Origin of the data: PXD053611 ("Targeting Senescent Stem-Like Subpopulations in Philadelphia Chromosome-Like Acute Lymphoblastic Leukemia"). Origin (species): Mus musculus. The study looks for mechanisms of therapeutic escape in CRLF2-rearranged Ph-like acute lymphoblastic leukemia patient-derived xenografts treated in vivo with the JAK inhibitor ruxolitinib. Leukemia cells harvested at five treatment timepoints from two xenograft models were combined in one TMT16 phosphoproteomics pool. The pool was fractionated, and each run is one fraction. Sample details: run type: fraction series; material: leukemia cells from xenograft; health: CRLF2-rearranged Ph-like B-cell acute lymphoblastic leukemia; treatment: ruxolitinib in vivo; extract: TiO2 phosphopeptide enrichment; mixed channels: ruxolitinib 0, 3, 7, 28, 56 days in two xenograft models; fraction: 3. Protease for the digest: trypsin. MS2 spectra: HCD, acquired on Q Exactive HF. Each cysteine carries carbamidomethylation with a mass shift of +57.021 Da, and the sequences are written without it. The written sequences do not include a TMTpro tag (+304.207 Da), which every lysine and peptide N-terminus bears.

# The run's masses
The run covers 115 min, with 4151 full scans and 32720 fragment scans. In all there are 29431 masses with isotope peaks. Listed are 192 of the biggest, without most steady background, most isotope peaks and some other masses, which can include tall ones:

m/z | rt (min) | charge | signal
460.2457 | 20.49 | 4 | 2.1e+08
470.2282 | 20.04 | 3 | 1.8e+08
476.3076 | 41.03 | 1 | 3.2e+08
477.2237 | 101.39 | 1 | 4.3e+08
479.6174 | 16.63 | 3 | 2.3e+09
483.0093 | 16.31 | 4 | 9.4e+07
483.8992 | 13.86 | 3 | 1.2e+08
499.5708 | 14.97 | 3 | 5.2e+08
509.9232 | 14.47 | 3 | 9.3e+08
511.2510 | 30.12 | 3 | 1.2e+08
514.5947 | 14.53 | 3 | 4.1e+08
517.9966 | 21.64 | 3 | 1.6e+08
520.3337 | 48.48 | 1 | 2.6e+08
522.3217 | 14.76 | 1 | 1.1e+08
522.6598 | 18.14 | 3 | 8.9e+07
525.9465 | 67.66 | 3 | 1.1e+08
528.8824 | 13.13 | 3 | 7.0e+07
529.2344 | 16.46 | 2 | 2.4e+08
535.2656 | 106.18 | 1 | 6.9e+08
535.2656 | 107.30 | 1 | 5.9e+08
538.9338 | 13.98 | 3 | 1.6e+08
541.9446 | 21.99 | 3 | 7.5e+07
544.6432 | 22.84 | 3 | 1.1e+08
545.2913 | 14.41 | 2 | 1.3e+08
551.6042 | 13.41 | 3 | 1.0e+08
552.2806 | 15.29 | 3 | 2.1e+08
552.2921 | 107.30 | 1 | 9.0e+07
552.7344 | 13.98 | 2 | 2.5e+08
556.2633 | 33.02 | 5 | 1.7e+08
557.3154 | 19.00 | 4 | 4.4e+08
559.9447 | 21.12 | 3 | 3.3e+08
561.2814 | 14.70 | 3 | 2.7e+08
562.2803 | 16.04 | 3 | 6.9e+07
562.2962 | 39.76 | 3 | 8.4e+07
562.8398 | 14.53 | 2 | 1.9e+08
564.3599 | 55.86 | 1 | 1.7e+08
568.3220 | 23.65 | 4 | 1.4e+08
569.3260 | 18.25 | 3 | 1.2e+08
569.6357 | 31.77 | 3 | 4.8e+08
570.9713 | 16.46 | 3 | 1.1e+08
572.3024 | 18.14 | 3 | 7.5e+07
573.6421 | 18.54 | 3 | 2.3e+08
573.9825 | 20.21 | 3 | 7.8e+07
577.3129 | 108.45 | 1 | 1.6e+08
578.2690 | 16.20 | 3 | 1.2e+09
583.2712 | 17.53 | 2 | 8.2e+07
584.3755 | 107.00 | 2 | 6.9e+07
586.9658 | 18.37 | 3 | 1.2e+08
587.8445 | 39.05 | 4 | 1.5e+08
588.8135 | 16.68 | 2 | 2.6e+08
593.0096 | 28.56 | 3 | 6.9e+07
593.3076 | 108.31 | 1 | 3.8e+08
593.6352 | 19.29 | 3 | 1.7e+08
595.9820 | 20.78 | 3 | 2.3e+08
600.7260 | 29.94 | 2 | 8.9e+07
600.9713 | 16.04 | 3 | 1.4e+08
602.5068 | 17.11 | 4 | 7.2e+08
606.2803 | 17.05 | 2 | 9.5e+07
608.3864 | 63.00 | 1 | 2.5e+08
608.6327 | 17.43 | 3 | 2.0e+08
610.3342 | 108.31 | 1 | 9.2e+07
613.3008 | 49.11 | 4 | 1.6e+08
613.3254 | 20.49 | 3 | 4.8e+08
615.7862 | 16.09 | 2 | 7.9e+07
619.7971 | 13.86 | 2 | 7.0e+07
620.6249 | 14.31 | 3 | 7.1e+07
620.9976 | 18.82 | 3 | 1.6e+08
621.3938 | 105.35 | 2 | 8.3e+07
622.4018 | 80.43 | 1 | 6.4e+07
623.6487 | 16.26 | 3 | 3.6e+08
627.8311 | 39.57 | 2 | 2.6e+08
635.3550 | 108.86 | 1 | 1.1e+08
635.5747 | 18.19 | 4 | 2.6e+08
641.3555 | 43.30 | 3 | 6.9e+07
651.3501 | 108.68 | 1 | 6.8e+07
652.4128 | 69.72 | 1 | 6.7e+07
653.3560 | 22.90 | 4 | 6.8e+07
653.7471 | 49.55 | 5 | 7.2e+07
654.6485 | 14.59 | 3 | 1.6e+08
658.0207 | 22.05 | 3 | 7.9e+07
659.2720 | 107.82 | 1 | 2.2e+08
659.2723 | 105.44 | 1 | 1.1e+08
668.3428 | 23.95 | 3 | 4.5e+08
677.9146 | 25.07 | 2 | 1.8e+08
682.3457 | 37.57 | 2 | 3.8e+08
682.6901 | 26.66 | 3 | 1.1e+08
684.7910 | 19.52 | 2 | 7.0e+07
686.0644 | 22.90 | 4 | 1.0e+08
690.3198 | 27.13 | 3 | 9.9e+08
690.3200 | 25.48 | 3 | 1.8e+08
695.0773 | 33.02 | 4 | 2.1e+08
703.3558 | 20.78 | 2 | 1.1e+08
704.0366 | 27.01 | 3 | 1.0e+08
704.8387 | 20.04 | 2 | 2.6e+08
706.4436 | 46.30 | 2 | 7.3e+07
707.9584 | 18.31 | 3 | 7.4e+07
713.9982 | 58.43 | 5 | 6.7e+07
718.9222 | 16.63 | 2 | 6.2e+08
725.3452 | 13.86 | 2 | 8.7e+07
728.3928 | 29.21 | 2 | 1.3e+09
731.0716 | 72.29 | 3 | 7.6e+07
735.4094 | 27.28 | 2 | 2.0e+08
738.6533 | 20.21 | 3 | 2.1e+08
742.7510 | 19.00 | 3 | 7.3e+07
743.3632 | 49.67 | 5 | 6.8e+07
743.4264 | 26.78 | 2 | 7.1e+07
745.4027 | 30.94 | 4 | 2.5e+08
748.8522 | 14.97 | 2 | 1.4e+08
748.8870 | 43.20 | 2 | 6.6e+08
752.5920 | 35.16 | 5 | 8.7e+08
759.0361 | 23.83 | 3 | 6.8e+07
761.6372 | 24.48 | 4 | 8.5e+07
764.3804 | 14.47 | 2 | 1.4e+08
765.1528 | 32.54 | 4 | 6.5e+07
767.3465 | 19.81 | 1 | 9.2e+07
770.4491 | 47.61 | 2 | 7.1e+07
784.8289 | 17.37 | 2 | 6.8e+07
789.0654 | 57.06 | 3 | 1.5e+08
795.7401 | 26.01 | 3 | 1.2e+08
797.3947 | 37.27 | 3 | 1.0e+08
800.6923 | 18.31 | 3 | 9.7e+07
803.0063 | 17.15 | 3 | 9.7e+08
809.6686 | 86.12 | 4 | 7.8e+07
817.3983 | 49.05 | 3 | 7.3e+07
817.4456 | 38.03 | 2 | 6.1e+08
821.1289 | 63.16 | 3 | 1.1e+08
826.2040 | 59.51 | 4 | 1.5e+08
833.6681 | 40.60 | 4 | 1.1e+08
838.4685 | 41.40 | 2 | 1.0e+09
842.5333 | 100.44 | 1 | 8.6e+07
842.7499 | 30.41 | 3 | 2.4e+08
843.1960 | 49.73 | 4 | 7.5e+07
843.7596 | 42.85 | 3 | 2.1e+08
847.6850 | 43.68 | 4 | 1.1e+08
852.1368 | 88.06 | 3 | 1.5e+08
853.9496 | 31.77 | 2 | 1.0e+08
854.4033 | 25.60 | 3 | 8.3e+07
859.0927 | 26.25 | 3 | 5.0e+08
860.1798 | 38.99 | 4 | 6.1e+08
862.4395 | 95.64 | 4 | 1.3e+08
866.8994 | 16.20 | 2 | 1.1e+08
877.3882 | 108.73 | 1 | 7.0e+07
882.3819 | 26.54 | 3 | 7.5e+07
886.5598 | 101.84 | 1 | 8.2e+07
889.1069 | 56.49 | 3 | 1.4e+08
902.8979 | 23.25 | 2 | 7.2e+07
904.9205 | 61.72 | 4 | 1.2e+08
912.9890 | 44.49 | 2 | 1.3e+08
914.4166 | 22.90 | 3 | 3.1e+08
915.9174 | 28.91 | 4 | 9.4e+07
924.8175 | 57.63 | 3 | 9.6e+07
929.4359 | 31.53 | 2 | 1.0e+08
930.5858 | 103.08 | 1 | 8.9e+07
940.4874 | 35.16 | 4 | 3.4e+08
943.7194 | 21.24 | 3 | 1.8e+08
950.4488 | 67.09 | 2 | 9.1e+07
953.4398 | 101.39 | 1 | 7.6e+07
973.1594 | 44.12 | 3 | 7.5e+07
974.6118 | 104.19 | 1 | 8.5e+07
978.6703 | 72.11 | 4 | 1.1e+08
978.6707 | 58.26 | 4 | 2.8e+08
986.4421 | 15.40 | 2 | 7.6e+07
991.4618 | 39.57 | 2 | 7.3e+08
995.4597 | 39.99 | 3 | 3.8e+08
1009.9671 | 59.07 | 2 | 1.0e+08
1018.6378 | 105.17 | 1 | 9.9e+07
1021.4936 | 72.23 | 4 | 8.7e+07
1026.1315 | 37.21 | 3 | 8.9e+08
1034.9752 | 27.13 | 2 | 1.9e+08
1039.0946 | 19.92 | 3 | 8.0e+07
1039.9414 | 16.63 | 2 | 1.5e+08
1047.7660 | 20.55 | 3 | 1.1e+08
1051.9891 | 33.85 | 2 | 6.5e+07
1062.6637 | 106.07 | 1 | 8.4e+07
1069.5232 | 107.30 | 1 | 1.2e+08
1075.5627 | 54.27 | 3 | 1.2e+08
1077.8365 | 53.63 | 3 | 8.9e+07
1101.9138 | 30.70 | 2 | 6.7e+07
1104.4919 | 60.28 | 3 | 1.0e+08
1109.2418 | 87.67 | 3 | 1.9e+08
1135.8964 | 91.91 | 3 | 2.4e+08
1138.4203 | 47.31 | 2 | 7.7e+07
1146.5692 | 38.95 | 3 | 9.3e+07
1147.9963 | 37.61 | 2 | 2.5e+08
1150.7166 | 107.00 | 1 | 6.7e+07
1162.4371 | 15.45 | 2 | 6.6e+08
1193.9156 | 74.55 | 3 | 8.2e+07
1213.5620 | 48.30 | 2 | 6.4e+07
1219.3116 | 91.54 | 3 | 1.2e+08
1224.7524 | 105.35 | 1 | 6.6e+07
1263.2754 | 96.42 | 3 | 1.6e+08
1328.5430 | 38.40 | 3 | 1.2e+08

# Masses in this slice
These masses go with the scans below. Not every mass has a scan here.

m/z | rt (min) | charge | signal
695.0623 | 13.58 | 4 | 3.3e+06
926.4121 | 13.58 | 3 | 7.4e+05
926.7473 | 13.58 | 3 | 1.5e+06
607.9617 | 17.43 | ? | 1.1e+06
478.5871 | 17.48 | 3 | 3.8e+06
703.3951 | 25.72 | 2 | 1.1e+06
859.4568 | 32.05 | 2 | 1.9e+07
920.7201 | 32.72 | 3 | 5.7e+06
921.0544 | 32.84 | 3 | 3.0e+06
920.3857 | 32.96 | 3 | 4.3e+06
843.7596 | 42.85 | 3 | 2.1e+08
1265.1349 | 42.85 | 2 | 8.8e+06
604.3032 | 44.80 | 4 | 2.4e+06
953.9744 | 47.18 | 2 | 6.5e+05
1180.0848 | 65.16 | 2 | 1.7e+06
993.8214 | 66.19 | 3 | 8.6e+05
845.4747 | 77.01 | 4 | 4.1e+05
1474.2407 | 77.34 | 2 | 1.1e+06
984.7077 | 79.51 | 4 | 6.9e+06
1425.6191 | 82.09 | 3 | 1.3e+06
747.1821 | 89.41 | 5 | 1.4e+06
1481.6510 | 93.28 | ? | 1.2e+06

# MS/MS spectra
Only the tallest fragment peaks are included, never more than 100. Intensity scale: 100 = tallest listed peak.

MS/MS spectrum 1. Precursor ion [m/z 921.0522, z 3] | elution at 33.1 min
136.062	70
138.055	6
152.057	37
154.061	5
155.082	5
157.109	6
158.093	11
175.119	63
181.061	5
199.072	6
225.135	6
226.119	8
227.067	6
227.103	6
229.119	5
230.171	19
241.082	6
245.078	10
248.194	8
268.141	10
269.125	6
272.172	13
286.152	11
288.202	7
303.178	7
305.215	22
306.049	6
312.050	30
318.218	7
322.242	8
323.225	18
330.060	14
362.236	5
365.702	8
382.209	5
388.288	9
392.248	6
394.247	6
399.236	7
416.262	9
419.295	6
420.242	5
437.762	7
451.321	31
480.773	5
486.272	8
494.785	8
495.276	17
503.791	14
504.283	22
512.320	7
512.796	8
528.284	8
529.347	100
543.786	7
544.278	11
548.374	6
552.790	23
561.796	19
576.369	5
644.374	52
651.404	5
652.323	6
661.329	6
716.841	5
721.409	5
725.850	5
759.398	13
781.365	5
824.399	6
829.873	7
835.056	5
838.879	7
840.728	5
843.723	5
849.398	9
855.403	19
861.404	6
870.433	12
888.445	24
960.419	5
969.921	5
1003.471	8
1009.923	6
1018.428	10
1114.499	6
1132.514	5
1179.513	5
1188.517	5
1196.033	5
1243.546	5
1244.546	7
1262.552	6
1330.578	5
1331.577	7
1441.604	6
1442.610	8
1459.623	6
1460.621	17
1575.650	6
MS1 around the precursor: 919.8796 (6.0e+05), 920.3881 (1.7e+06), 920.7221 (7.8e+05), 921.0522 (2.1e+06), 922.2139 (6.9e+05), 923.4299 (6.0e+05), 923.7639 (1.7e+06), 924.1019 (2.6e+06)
Putative IDs:
1. RRTS(ph)SDDES(ph)EEDEDDLLQR via the M+2 peak	55%
2. RRT(ph)SSDDES(ph)EEDEDDLLQR via the M+2 peak	30%
3. RRTSS(ph)DDES(ph)EEDEDDLLQR via the M+2 peak	15%
Fragment assignments, assuming the first:
175.12 y1
303.18 y2
416.26 y3
529.35 y4
644.37 y5
759.40 y6
888.45 y7
1003.47 y8
1132.51 y9
157.11 y1-H2O
158.09 y1-NH3
286.15 y2-NH3
399.24 y3-NH3
512.32 y4-NH3
870.43 y7-H2O
1114.50 y9-H2O
1243.55 y10-H2O
1330.58 y11-H3PO4
1459.62 y12-H3PO4
394.25 b4-H3PO4++
437.76 b5-H3PO4++
495.28 b6-H3PO4++
552.79 b7-H3PO4++
305.22 intact tag
1244.55 y10-H2O iso1
1331.58 y11-H3PO4 iso1
1460.62 y12-H3PO4 iso1

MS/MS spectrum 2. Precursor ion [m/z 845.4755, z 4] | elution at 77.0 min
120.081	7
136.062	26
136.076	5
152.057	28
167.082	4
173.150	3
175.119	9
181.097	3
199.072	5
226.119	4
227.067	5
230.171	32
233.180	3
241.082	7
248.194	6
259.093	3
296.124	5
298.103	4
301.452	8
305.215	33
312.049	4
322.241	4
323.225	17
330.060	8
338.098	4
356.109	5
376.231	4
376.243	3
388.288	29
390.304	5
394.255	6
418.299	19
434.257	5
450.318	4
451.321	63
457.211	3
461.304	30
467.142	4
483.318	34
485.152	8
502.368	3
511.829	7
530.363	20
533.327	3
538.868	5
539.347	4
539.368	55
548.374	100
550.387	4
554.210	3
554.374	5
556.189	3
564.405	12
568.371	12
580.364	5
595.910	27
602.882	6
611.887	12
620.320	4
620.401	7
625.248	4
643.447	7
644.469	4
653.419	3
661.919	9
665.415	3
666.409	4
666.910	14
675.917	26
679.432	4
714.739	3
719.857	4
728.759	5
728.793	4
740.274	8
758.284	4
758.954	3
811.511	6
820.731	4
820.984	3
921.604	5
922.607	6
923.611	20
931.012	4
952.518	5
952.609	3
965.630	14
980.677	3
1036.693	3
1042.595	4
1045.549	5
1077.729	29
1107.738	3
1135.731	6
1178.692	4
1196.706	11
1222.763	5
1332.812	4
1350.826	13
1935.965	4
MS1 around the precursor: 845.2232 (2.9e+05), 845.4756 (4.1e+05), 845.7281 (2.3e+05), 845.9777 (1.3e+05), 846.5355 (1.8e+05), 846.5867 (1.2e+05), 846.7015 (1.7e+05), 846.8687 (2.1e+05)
Putative IDs:
1. LKN(deam)GLS(ph)QPSEEEADIPKPK via the M+1 peak	90%
Fragment assignments:
451.32 y1
548.37 y2
980.68 y3
1077.73 y4
539.37 y4++
595.91 y5++
653.42 y6++
418.30 b1
965.63 b3
483.32 b3++
511.83 b4++
1135.73 b5
568.37 b5++
530.36 y2-H2O
602.88 b6-H3PO4++
1332.81 b7-H3PO4
666.91 b7-H3PO4++
758.95 b9-H3PO4++
952.52 b12-H3PO4++
1045.55 b14-H3PO4++
390.30 a1
1107.74 a5
820.73 p-H3PO4++++
226.12 internal QP
241.08 internal EE-H2O
259.09 internal EE
643.45 internal IPK
305.22 intact tag
820.98 p-H3PO4++++ iso1

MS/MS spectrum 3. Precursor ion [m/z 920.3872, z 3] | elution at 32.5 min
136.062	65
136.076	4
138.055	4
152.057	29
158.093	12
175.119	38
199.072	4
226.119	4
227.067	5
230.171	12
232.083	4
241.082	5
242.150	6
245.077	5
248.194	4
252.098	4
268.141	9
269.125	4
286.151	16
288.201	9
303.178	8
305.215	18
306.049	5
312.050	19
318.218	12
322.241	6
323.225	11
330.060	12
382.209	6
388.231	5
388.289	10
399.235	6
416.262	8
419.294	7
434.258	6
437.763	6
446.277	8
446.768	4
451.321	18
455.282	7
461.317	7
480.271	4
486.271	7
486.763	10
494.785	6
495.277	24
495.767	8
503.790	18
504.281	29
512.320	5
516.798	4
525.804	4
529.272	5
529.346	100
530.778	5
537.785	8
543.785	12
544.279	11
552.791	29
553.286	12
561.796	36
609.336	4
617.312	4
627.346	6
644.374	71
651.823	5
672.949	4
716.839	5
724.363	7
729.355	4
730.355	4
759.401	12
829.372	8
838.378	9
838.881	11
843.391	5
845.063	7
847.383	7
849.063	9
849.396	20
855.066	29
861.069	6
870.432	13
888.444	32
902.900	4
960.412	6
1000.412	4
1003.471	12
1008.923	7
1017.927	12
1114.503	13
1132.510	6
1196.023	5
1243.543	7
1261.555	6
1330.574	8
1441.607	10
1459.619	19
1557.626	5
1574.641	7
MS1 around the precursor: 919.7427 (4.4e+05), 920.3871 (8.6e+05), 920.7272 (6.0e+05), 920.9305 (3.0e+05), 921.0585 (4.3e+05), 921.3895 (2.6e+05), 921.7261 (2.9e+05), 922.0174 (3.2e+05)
Putative IDs:
1. RRTSS(ph)DDES(ph)EEDEDDLLQR	70%
2. RRTS(ph)SDDES(ph)EEDEDDLLQR	15%
3. RRT(ph)SSDDES(ph)EEDEDDLLQR	15%
Fragment assignments, assuming the first:
175.12 y1
303.18 y2
416.26 y3
529.35 y4
644.37 y5
759.40 y6
888.44 y7
1003.47 y8
1132.51 y9
1261.56 y10
461.32 b1
158.09 y1-NH3
286.15 y2-NH3
399.24 y3-NH3
512.32 y4-NH3
627.35 y5-NH3
870.43 y7-H2O
1114.50 y9-H2O
1243.54 y10-H2O
1330.57 y11-H3PO4
1459.62 y12-H3PO4
1574.64 y13-H3PO4
437.76 b5-H3PO4++
495.28 b6-H3PO4++
552.79 b7-H3PO4++
617.31 b8-H3PO4++
227.07 internal DE-H2O
242.15 internal LQ
245.08 internal DE
305.22 intact tag

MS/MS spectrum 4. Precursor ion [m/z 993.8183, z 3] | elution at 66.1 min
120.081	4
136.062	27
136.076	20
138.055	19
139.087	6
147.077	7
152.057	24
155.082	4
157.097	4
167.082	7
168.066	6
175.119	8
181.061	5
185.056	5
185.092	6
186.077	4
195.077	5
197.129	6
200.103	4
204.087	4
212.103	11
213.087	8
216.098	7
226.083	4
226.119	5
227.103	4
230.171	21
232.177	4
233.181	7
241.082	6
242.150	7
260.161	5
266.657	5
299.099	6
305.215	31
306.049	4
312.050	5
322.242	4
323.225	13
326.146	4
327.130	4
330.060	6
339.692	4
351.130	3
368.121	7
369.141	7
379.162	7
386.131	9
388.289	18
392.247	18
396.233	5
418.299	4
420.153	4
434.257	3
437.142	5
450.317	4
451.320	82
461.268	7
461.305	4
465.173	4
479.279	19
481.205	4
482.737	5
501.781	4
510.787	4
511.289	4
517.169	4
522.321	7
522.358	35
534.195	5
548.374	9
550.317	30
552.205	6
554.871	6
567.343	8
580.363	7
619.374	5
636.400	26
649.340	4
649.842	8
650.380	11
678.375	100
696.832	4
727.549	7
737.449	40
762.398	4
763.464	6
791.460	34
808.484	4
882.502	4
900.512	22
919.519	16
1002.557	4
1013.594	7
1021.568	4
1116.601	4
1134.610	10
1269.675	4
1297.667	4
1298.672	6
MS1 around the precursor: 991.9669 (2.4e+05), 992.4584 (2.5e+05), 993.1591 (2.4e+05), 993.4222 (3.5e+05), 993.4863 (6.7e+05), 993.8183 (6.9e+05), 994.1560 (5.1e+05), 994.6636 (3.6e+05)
Putative IDs:
1. SSAQLQTNYPS(ph)SDN(deam)SLYTNAK via the M+1 peak	55%
2. SSAQLQTNYPS(ph)SDNSLYTNAK via the M+2 peak	10%
3. SSAQLQTNYPSS(ph)DNSLYTNAK via the M+2 peak	10%
4. SSAQLQTNYPSSDNS(ph)LYTNAK via the M+2 peak	10%
Fragment assignments, assuming the first:
451.32 y1
522.36 y2
636.40 y3
737.45 y4
900.51 y5
1013.59 y6
392.25 b1
479.28 b2
550.32 b3
678.38 b4
791.46 b5
919.52 b6
1134.61 b8
1297.67 b9
619.37 y3-NH3
882.50 y5-H2O
461.27 b2-H2O
1002.56 b7-H2O
1116.60 b8-H2O
522.32 a3
650.38 a4
763.46 a5
1269.68 a9
200.10 internal AQ
216.10 internal TN
242.15 internal QL
379.16 internal TNY
136.08 imm. Y
305.22 intact tag
1298.67 b9 iso1

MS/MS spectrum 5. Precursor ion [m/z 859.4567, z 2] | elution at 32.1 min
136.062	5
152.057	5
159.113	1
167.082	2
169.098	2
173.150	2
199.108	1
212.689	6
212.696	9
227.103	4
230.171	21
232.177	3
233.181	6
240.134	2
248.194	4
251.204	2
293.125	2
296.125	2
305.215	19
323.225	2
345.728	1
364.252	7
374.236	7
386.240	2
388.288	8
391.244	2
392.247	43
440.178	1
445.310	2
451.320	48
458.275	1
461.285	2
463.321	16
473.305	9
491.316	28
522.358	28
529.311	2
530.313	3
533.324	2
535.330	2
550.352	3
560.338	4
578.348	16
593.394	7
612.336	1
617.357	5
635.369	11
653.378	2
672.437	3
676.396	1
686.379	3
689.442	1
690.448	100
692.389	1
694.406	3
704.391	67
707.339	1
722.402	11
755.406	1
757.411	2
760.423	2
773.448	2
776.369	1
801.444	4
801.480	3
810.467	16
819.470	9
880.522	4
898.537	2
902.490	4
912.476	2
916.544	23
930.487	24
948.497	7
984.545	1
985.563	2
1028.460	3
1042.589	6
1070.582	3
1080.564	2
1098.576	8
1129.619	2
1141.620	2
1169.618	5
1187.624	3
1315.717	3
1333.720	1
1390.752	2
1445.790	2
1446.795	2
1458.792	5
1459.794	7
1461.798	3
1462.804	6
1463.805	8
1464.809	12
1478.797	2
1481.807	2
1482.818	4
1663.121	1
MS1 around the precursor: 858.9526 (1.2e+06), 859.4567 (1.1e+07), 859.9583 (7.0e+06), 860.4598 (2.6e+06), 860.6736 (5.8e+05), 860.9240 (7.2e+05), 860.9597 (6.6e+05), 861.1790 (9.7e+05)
Putative IDs:
1. SVSGS(ph)PEPAAK	99%
Fragment assignments:
451.32 y1
522.36 y2
593.39 y3
690.45 y4
916.54 y6
392.25 b1
491.32 b2
578.35 b3
635.37 b4
1028.46 b7
672.44 y4-H2O
801.48 y5-H2O
898.54 y6-H2O
985.56 y7-H3PO4
1042.59 y8-H3PO4
1129.62 y9-H3PO4
473.31 b2-H2O
560.34 b3-H2O
617.36 b4-H2O
704.39 b5-H3PO4
801.44 b6-H3PO4
930.49 b7-H3PO4
1098.58 b9-H3PO4
1169.62 b10-H3PO4
364.25 a1
463.32 a2
550.35 a3
810.47 p-H3PO4++
169.10 internal PA
199.11 internal PE-CO
227.10 internal PE
240.13 internal PAA
305.22 intact tag

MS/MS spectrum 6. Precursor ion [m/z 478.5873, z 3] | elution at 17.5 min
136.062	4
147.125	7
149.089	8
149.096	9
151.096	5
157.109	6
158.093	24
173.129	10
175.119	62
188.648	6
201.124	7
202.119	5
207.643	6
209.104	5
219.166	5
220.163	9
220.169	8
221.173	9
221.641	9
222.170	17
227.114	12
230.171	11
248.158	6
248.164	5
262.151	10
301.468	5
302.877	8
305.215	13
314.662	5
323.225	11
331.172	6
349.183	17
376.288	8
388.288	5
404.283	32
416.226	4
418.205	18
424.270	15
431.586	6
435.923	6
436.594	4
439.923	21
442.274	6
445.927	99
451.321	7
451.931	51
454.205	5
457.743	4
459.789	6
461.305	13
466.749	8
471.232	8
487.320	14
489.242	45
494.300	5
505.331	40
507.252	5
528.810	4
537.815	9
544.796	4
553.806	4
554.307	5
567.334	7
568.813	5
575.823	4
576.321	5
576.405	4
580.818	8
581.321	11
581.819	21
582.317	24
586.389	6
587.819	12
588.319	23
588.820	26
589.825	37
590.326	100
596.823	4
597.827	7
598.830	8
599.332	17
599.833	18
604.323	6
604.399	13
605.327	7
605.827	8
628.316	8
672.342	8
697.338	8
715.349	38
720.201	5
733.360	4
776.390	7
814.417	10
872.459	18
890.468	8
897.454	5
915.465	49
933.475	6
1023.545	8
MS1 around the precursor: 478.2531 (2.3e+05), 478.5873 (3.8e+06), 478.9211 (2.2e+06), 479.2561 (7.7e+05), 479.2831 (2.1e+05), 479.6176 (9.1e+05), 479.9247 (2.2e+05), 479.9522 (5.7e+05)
Putative IDs:
1. VTVSRAS(ph)SSR	95%
Fragment assignments:
175.12 y1
262.15 y2
349.18 y3
404.28 b1
505.33 b2
604.40 b3
424.27 b5++
459.79 b6++
157.11 y1-H2O
158.09 y1-NH3
331.17 y3-H2O
418.21 y4-H3PO4
489.24 y5-H3PO4
416.23 y8-H3PO4++
466.75 y9-H3PO4++
487.32 b2-H2O
586.39 b3-H2O
494.30 b7-H3PO4++
537.82 b8-H3PO4++
376.29 a1
576.41 a3
445.93 p-H3PO4+++
305.22 intact tag

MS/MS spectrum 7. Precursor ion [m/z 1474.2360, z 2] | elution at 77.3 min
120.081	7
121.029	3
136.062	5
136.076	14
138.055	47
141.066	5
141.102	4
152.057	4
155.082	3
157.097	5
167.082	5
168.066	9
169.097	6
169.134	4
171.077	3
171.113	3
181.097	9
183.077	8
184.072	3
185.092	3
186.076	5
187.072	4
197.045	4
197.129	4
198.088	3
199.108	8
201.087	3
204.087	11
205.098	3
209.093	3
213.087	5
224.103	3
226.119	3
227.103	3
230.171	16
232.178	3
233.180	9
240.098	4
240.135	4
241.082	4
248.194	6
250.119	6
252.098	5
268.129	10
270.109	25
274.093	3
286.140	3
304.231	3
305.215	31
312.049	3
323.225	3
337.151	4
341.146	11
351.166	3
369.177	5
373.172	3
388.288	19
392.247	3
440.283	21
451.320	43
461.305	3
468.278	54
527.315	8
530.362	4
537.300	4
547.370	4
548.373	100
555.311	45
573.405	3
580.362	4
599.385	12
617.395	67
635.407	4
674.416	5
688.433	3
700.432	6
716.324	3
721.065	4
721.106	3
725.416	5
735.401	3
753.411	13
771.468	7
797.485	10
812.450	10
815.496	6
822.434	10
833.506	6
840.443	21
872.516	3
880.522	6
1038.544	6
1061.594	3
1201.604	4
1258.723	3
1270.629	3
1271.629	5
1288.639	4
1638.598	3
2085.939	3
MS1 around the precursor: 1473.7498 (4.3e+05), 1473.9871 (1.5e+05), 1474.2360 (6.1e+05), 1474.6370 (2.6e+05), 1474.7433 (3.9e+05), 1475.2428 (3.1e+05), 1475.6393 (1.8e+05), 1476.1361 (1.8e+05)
Putative IDs:
1. YSPTSPTYSPTSPVYT(ph)PTSPK via the M+1 peak	60%
2. YSPTSPTYSPTS(ph)PVYTPTSPK via the M+1 peak	25%
3. YSPTSPTYSPT(ph)SPVYTPTSPK via the M+1 peak	10%
Fragment assignments, assuming the first:
451.32 y1
548.37 y2
635.41 y3
833.51 y5
468.28 b1
555.31 b2
753.41 b4
840.44 b5
1038.54 b7
1201.60 b8
1288.64 b9
530.36 y2-H2O
617.40 y3-H2O
815.50 y5-H2O
537.30 b2-H2O
735.40 b4-H2O
822.43 b5-H2O
1270.63 b9-H2O
440.28 a1
527.32 a2
725.42 a4
812.45 a5
157.10 internal SP-CO
167.08 internal SP-H2O
169.13 internal PV-CO
171.11 internal PT-CO
181.10 internal PT-H2O
185.09 internal SP
197.13 internal PV
199.11 internal PT
268.13 internal SPT-H2O
286.14 internal SPT
373.17 internal SPTS
136.08 imm. Y
305.22 intact tag
1271.63 b9-H2O iso1

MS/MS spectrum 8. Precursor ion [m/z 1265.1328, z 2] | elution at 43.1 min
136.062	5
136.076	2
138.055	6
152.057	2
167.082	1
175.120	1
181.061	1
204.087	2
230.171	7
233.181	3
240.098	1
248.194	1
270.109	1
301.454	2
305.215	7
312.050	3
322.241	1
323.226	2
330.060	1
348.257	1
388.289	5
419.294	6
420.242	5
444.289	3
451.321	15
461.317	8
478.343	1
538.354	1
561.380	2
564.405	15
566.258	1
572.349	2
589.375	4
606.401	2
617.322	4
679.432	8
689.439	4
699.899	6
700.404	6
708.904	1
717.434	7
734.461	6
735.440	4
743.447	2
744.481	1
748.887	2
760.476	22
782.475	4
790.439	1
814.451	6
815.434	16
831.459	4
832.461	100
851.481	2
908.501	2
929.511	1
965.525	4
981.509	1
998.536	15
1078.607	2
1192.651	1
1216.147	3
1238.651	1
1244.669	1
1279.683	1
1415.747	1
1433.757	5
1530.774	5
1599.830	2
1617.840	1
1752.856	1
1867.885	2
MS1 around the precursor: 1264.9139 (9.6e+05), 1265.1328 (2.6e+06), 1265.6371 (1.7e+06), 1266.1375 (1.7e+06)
Putative IDs:
1. RQQDPS(ph)PGSNLGGGDDLK	99%
Fragment assignments:
451.32 y1
564.41 y2
679.43 y3
851.48 y5
908.50 y6
965.53 y7
1078.61 y8
1192.65 y9
1279.68 y10
1433.76 y12
461.32 b1
589.38 b2
717.43 b3
832.46 b4
929.51 b5
1415.75 y12-H2O
1599.83 y14-H3PO4
572.35 b2-NH3
700.40 b3-NH3
814.45 b4-H2O
815.43 b4-NH3
998.54 b6-H3PO4
1752.86 b15-H3PO4
1867.89 b16-H3PO4
561.38 a2
689.44 a3
1216.15 p-H3PO4++
305.22 intact tag

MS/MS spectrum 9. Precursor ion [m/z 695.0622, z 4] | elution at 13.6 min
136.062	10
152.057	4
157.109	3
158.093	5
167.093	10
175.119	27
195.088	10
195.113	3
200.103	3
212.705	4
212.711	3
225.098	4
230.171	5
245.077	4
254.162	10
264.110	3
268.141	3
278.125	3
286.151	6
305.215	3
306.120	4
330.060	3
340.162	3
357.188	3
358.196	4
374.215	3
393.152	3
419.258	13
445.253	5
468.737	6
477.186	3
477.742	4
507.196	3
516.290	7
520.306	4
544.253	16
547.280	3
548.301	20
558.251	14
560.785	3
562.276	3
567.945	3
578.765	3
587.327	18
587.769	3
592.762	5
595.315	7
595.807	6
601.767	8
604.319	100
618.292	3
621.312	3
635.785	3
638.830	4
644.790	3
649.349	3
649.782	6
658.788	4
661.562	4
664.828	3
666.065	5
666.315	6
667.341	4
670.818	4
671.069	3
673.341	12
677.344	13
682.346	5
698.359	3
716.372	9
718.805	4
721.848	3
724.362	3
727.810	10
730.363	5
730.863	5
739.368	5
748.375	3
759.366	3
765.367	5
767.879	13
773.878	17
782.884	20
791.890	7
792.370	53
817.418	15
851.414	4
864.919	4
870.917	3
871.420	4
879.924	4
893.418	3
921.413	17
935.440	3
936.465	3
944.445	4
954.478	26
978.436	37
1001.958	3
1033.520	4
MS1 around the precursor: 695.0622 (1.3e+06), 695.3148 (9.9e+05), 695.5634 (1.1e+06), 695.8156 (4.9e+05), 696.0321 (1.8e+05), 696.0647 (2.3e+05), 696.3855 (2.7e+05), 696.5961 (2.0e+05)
Putative IDs:
1. NEEDEGHSNSS(ph)PRHTEAAAAQR	98%
Fragment assignments:
175.12 y1
374.22 y3
445.25 y4
516.29 y5
587.33 y6
716.37 y7
817.42 y8
954.48 y9
477.74 y9++
604.32 y11++
419.26 b1
548.30 b2
677.34 b3
792.37 b4
921.41 b5
978.44 b6
558.25 b7++
601.77 b8++
658.79 b9++
157.11 y1-H2O
158.09 y1-NH3
286.15 y2-NH3
357.19 y3-NH3
698.36 y7-H2O
936.47 y9-H2O
468.74 y9-H2O++
547.28 y10-NH3++
595.32 y11-H2O++
595.81 y11-NH3++
638.83 y12-H3PO4++
682.35 y13-H3PO4++
739.37 y14-H3PO4++
782.88 y15-H3PO4++
851.41 y16-H3PO4++
879.92 y17-H3PO4++
944.45 y18-H3PO4++
1001.96 y19-H3PO4++
592.76 b8-H2O++
649.78 b9-H2O++
520.31 a2
649.35 a3
893.42 a5
167.09 internal GH-CO
195.09 internal GH
200.10 internal AQ
225.10 internal HS
245.08 internal ED
254.16 internal PR
621.31 internal PRHTE
305.22 intact tag

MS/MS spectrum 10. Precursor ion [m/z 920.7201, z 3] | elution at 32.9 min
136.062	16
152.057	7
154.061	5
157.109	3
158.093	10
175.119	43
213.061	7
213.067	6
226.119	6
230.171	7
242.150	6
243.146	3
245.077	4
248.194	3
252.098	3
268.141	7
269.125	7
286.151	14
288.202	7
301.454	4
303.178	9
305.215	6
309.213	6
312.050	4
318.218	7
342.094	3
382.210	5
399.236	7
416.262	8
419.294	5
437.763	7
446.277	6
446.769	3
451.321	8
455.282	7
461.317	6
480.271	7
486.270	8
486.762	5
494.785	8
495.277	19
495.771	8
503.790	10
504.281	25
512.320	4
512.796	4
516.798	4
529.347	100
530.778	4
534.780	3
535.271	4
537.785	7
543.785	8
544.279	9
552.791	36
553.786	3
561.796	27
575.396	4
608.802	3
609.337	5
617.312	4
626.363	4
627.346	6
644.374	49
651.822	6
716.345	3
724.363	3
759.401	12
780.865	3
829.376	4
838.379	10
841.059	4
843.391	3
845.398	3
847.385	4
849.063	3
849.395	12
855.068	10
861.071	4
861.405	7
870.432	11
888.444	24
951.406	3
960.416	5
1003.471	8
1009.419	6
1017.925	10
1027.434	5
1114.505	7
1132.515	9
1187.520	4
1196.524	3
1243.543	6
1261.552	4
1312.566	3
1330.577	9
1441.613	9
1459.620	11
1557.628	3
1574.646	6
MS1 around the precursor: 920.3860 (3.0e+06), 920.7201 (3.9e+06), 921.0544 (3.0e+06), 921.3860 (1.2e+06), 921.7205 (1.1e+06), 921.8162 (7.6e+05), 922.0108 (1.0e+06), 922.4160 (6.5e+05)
Putative IDs:
1. RRTSS(ph)DDES(ph)EEDEDDLLQR via the M+1 peak	65%
2. RRT(ph)SSDDES(ph)EEDEDDLLQR via the M+1 peak	15%
3. RRTS(ph)SDDES(ph)EEDEDDLLQR via the M+1 peak	15%
Fragment assignments, assuming the first:
175.12 y1
303.18 y2
416.26 y3
529.35 y4
644.37 y5
759.40 y6
888.44 y7
1003.47 y8
1132.52 y9
1261.55 y10
461.32 b1
309.21 b2++
157.11 y1-H2O
158.09 y1-NH3
286.15 y2-NH3
399.24 y3-NH3
512.32 y4-NH3
626.36 y5-H2O
627.35 y5-NH3
870.43 y7-H2O
1114.51 y9-H2O
1243.54 y10-H2O
1330.58 y11-H3PO4
1459.62 y12-H3PO4
1574.65 y13-H3PO4
437.76 b5-H3PO4++
495.28 b6-H3PO4++
552.79 b7-H3PO4++
617.31 b8-H3PO4++
242.15 internal LQ
245.08 internal DE
305.22 intact tag

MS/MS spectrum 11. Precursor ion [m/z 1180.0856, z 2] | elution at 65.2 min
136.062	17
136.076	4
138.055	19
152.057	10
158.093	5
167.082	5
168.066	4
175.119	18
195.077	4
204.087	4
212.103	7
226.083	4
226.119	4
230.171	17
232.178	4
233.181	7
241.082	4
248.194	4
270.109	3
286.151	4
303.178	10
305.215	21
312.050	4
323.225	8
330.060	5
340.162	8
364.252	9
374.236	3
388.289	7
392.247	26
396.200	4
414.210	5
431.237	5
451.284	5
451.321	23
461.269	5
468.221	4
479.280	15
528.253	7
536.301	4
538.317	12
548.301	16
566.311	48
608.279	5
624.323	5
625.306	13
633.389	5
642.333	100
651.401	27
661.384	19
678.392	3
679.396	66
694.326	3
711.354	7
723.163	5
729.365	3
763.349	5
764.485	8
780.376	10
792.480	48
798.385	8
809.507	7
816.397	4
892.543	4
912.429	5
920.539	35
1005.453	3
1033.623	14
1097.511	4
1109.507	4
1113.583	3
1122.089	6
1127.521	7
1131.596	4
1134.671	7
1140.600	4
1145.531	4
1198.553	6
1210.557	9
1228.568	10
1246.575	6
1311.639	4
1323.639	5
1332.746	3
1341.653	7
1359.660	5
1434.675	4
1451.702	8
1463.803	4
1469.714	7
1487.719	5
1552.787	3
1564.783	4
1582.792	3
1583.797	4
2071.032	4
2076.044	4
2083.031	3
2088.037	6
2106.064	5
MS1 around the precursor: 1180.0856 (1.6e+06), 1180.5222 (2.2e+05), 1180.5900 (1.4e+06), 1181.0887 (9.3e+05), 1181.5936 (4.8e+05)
Putative IDs:
1. SSSLIQLTSQNSS(ph)PNQQR	85%
2. SSSLIQLTSQNS(ph)SPNQQR	10%
Fragment assignments, assuming the first:
175.12 y1
303.18 y2
431.24 y3
642.33 y5
392.25 b1
479.28 b2
566.31 b3
679.40 b4
792.48 b5
920.54 b6
1033.62 b7
1134.67 b8
1463.80 b11
158.09 y1-NH3
286.15 y2-NH3
414.21 y3-NH3
528.25 y4-NH3
625.31 y5-NH3
711.35 y6-H3PO4
798.39 y7-H3PO4
912.43 y8-H3PO4
1127.52 y10-H3PO4
1228.57 y11-H3PO4
1341.65 y12-H3PO4
1469.71 y13-H3PO4
1582.79 y14-H3PO4
461.27 b2-H2O
548.30 b3-H2O
661.38 b4-H2O
1332.75 b10-NH3
364.25 a1
451.28 a2
538.32 a3
651.40 a4
764.49 a5
892.54 a6
212.10 internal PN
340.16 internal PNQ
468.22 internal PNQQ
305.22 intact tag
1583.80 y14-H3PO4 iso1

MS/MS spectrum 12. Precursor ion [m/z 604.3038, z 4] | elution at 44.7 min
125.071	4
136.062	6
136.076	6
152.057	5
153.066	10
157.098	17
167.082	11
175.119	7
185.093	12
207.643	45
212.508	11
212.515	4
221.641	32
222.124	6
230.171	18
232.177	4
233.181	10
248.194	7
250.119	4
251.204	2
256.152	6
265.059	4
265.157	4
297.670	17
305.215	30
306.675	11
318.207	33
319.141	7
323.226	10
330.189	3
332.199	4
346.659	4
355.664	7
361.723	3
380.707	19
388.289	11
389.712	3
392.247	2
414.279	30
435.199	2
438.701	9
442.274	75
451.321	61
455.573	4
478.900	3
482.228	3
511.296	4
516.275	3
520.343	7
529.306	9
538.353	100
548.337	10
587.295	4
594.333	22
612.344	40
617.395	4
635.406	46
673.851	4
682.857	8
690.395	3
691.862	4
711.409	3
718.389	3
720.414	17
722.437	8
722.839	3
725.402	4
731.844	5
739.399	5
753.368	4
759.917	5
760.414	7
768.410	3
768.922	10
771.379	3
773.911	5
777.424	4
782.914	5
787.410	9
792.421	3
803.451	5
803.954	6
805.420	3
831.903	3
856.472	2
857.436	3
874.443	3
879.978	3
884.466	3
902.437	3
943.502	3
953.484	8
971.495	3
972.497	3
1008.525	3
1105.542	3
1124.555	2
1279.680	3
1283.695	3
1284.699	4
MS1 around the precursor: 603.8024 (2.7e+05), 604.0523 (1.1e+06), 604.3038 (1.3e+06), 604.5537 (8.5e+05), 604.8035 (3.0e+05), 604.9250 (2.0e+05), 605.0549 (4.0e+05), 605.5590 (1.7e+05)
Putative IDs: unknown

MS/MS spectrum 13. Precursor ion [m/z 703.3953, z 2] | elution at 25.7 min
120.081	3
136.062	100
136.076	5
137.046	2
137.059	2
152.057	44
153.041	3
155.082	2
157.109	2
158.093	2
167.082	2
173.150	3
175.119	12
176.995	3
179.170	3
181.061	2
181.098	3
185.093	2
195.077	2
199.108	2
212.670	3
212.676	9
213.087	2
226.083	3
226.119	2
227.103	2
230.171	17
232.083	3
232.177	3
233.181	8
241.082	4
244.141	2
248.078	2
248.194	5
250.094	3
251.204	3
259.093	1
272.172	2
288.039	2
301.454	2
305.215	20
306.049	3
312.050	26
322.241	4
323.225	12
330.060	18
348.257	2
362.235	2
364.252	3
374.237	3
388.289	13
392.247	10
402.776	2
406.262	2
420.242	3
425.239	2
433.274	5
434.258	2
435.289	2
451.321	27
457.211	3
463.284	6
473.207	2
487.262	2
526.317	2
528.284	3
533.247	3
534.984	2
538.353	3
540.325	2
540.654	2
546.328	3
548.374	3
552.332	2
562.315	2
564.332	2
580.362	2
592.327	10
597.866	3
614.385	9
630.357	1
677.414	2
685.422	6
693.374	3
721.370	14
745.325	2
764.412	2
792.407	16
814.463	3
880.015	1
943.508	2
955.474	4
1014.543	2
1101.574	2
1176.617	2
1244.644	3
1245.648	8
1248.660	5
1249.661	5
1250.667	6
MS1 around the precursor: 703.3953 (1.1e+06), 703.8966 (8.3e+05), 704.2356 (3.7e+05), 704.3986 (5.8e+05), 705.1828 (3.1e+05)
Putative IDs:
1. SAEEAYK	99%
Fragment assignments:
451.32 y1
614.39 y2
685.42 y3
814.46 y4
943.51 y5
1014.54 y6
392.25 b1
463.28 b2
592.33 b3
721.37 b4
792.41 b5
955.47 b6
364.25 a1
435.29 a2
564.33 a3
693.37 a4
764.41 a5
136.08 imm. Y
305.22 intact tag

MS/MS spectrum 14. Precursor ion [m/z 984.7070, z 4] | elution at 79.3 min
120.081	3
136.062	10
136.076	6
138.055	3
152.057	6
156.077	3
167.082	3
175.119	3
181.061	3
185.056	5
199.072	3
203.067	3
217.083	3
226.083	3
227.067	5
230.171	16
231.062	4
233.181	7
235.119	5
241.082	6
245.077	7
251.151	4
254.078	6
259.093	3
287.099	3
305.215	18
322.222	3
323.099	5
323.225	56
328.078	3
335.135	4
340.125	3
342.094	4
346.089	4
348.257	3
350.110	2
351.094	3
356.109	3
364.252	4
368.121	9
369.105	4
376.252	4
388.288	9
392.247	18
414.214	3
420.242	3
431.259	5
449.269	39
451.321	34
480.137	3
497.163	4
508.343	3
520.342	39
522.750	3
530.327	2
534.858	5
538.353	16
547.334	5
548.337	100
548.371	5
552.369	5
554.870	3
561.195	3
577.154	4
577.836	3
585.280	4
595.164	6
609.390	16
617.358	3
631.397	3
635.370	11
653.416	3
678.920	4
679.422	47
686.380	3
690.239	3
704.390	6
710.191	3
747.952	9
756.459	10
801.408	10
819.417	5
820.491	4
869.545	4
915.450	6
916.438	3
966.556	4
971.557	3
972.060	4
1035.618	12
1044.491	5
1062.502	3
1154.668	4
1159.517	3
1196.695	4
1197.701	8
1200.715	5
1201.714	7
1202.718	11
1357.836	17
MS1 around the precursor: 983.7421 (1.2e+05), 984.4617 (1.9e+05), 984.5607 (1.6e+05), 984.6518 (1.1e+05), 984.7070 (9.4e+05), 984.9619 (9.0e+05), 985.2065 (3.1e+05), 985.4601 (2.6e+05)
Putative IDs: no reliable match

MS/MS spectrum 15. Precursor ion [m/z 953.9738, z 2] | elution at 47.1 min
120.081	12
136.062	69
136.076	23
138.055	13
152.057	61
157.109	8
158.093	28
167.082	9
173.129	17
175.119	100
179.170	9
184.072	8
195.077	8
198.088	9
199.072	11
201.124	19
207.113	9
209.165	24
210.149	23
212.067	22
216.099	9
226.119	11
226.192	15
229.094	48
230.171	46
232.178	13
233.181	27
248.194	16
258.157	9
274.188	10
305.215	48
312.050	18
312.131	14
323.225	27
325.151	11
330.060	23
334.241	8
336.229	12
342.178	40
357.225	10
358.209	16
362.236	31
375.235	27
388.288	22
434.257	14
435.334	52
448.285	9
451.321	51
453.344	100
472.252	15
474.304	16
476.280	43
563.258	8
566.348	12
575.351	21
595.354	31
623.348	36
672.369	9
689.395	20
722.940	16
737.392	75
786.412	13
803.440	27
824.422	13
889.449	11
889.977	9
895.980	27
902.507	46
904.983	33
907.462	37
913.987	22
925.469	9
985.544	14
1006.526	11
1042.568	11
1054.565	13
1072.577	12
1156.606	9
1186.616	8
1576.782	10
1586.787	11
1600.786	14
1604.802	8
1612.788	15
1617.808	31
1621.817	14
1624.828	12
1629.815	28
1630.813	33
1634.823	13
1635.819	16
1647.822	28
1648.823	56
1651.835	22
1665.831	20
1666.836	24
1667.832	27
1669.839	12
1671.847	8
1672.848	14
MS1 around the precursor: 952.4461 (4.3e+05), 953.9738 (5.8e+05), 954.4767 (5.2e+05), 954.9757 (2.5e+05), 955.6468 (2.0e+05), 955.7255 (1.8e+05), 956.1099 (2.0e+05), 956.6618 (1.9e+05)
Putative IDs:
1. GNFNST(ph)VNNTVTVR	98%
Fragment assignments:
175.12 y1
274.19 y2
375.24 y3
474.30 y4
575.35 y5
689.40 y6
803.44 y7
902.51 y8
362.24 b1
476.28 b2
623.35 b3
737.39 b4
824.42 b5
157.11 y1-H2O
158.09 y1-NH3
357.23 y3-H2O
358.21 y3-NH3
672.37 y6-NH3
786.41 y7-NH3
985.54 y9-H3PO4
1072.58 y10-H3PO4
1186.62 y11-H3PO4
907.46 b6-H3PO4
1006.53 b7-H3PO4
334.24 a1
448.29 a2
595.35 a3
904.98 p-H3PO4++
120.08 imm. F
305.22 intact tag

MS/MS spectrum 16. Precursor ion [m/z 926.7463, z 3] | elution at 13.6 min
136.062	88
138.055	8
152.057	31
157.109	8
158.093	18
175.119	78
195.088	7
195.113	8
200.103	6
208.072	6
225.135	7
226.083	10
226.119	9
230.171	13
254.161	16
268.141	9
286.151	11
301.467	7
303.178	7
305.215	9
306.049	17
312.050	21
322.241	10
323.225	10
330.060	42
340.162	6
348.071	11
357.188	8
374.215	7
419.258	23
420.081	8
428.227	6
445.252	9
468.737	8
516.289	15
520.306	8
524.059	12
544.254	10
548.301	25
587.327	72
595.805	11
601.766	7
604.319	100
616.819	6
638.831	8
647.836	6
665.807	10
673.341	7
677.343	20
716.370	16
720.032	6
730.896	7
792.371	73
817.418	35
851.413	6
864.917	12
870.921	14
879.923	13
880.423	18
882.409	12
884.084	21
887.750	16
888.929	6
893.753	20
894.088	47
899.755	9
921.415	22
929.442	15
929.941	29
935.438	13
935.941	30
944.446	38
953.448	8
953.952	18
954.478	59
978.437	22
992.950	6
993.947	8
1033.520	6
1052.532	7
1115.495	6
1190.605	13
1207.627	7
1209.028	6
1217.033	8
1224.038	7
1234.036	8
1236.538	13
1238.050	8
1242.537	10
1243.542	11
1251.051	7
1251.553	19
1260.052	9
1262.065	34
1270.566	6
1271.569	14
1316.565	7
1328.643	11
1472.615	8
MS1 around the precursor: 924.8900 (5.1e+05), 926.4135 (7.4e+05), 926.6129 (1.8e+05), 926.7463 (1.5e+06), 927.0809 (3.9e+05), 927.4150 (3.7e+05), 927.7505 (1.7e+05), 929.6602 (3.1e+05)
Putative IDs:
1. NEEDEGHSNSS(ph)PRHTEAAAAQR via the M+1 peak	95%
Fragment assignments:
175.12 y1
303.18 y2
374.22 y3
445.25 y4
516.29 y5
587.33 y6
716.37 y7
817.42 y8
954.48 y9
1207.63 y11
604.32 y11++
419.26 b1
548.30 b2
677.34 b3
792.37 b4
921.42 b5
978.44 b6
1115.50 b7
601.77 b8++
1316.57 b9
157.11 y1-H2O
158.09 y1-NH3
286.15 y2-NH3
357.19 y3-NH3
428.23 y4-NH3
468.74 y9-H2O++
1190.61 y11-NH3
595.81 y11-NH3++
638.83 y12-H3PO4++
851.41 y16-H3PO4++
879.92 y17-H3PO4++
944.45 y18-H3PO4++
1472.62 b11-H3PO4
520.31 a2
893.75 p-H3PO4+++
195.09 internal GH
200.10 internal AQ
254.16 internal PR
305.22 intact tag
880.42 y17-H3PO4++ iso1
894.09 p-H3PO4+++ iso1

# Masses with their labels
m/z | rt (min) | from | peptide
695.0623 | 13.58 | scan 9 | NEEDEGHSNSS(ph)PRHTEAAAAQR
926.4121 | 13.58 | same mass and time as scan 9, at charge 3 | NEEDEGHSNSS(ph)PRHTEAAAAQR
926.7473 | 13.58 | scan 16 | NEEDEGHSNSS(ph)PRHTEAAAAQR via the M+1 peak
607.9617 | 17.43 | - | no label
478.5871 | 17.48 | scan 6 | VTVSRAS(ph)SSR
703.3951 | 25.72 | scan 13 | SAEEAYK
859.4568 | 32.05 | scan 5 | SVSGS(ph)PEPAAK
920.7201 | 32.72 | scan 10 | RRTSS(ph)DDES(ph)EEDEDDLLQR via the M+1 peak (site uncertain)
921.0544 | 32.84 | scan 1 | RRTS(ph)SDDES(ph)EEDEDDLLQR via the M+2 peak (site uncertain)
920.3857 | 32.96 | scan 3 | RRTSS(ph)DDES(ph)EEDEDDLLQR (site uncertain)
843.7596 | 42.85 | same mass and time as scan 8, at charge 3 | RQQDPS(ph)PGSNLGGGDDLK
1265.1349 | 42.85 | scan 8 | RQQDPS(ph)PGSNLGGGDDLK
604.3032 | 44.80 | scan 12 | no label
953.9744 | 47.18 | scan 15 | GNFNST(ph)VNNTVTVR
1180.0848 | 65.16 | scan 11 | SSSLIQLTSQNSS(ph)PNQQR (site uncertain)
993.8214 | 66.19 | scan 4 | SSAQLQTNYPS(ph)SDN(deam)SLYTNAK via the M+1 peak (modification uncertain)
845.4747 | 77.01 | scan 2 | LKN(deam)GLS(ph)QPSEEEADIPKPK via the M+1 peak
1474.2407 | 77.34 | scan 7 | YSPTSPTYSPTSPVYT(ph)PTSPK via the M+1 peak (site uncertain)
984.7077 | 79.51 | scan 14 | no label
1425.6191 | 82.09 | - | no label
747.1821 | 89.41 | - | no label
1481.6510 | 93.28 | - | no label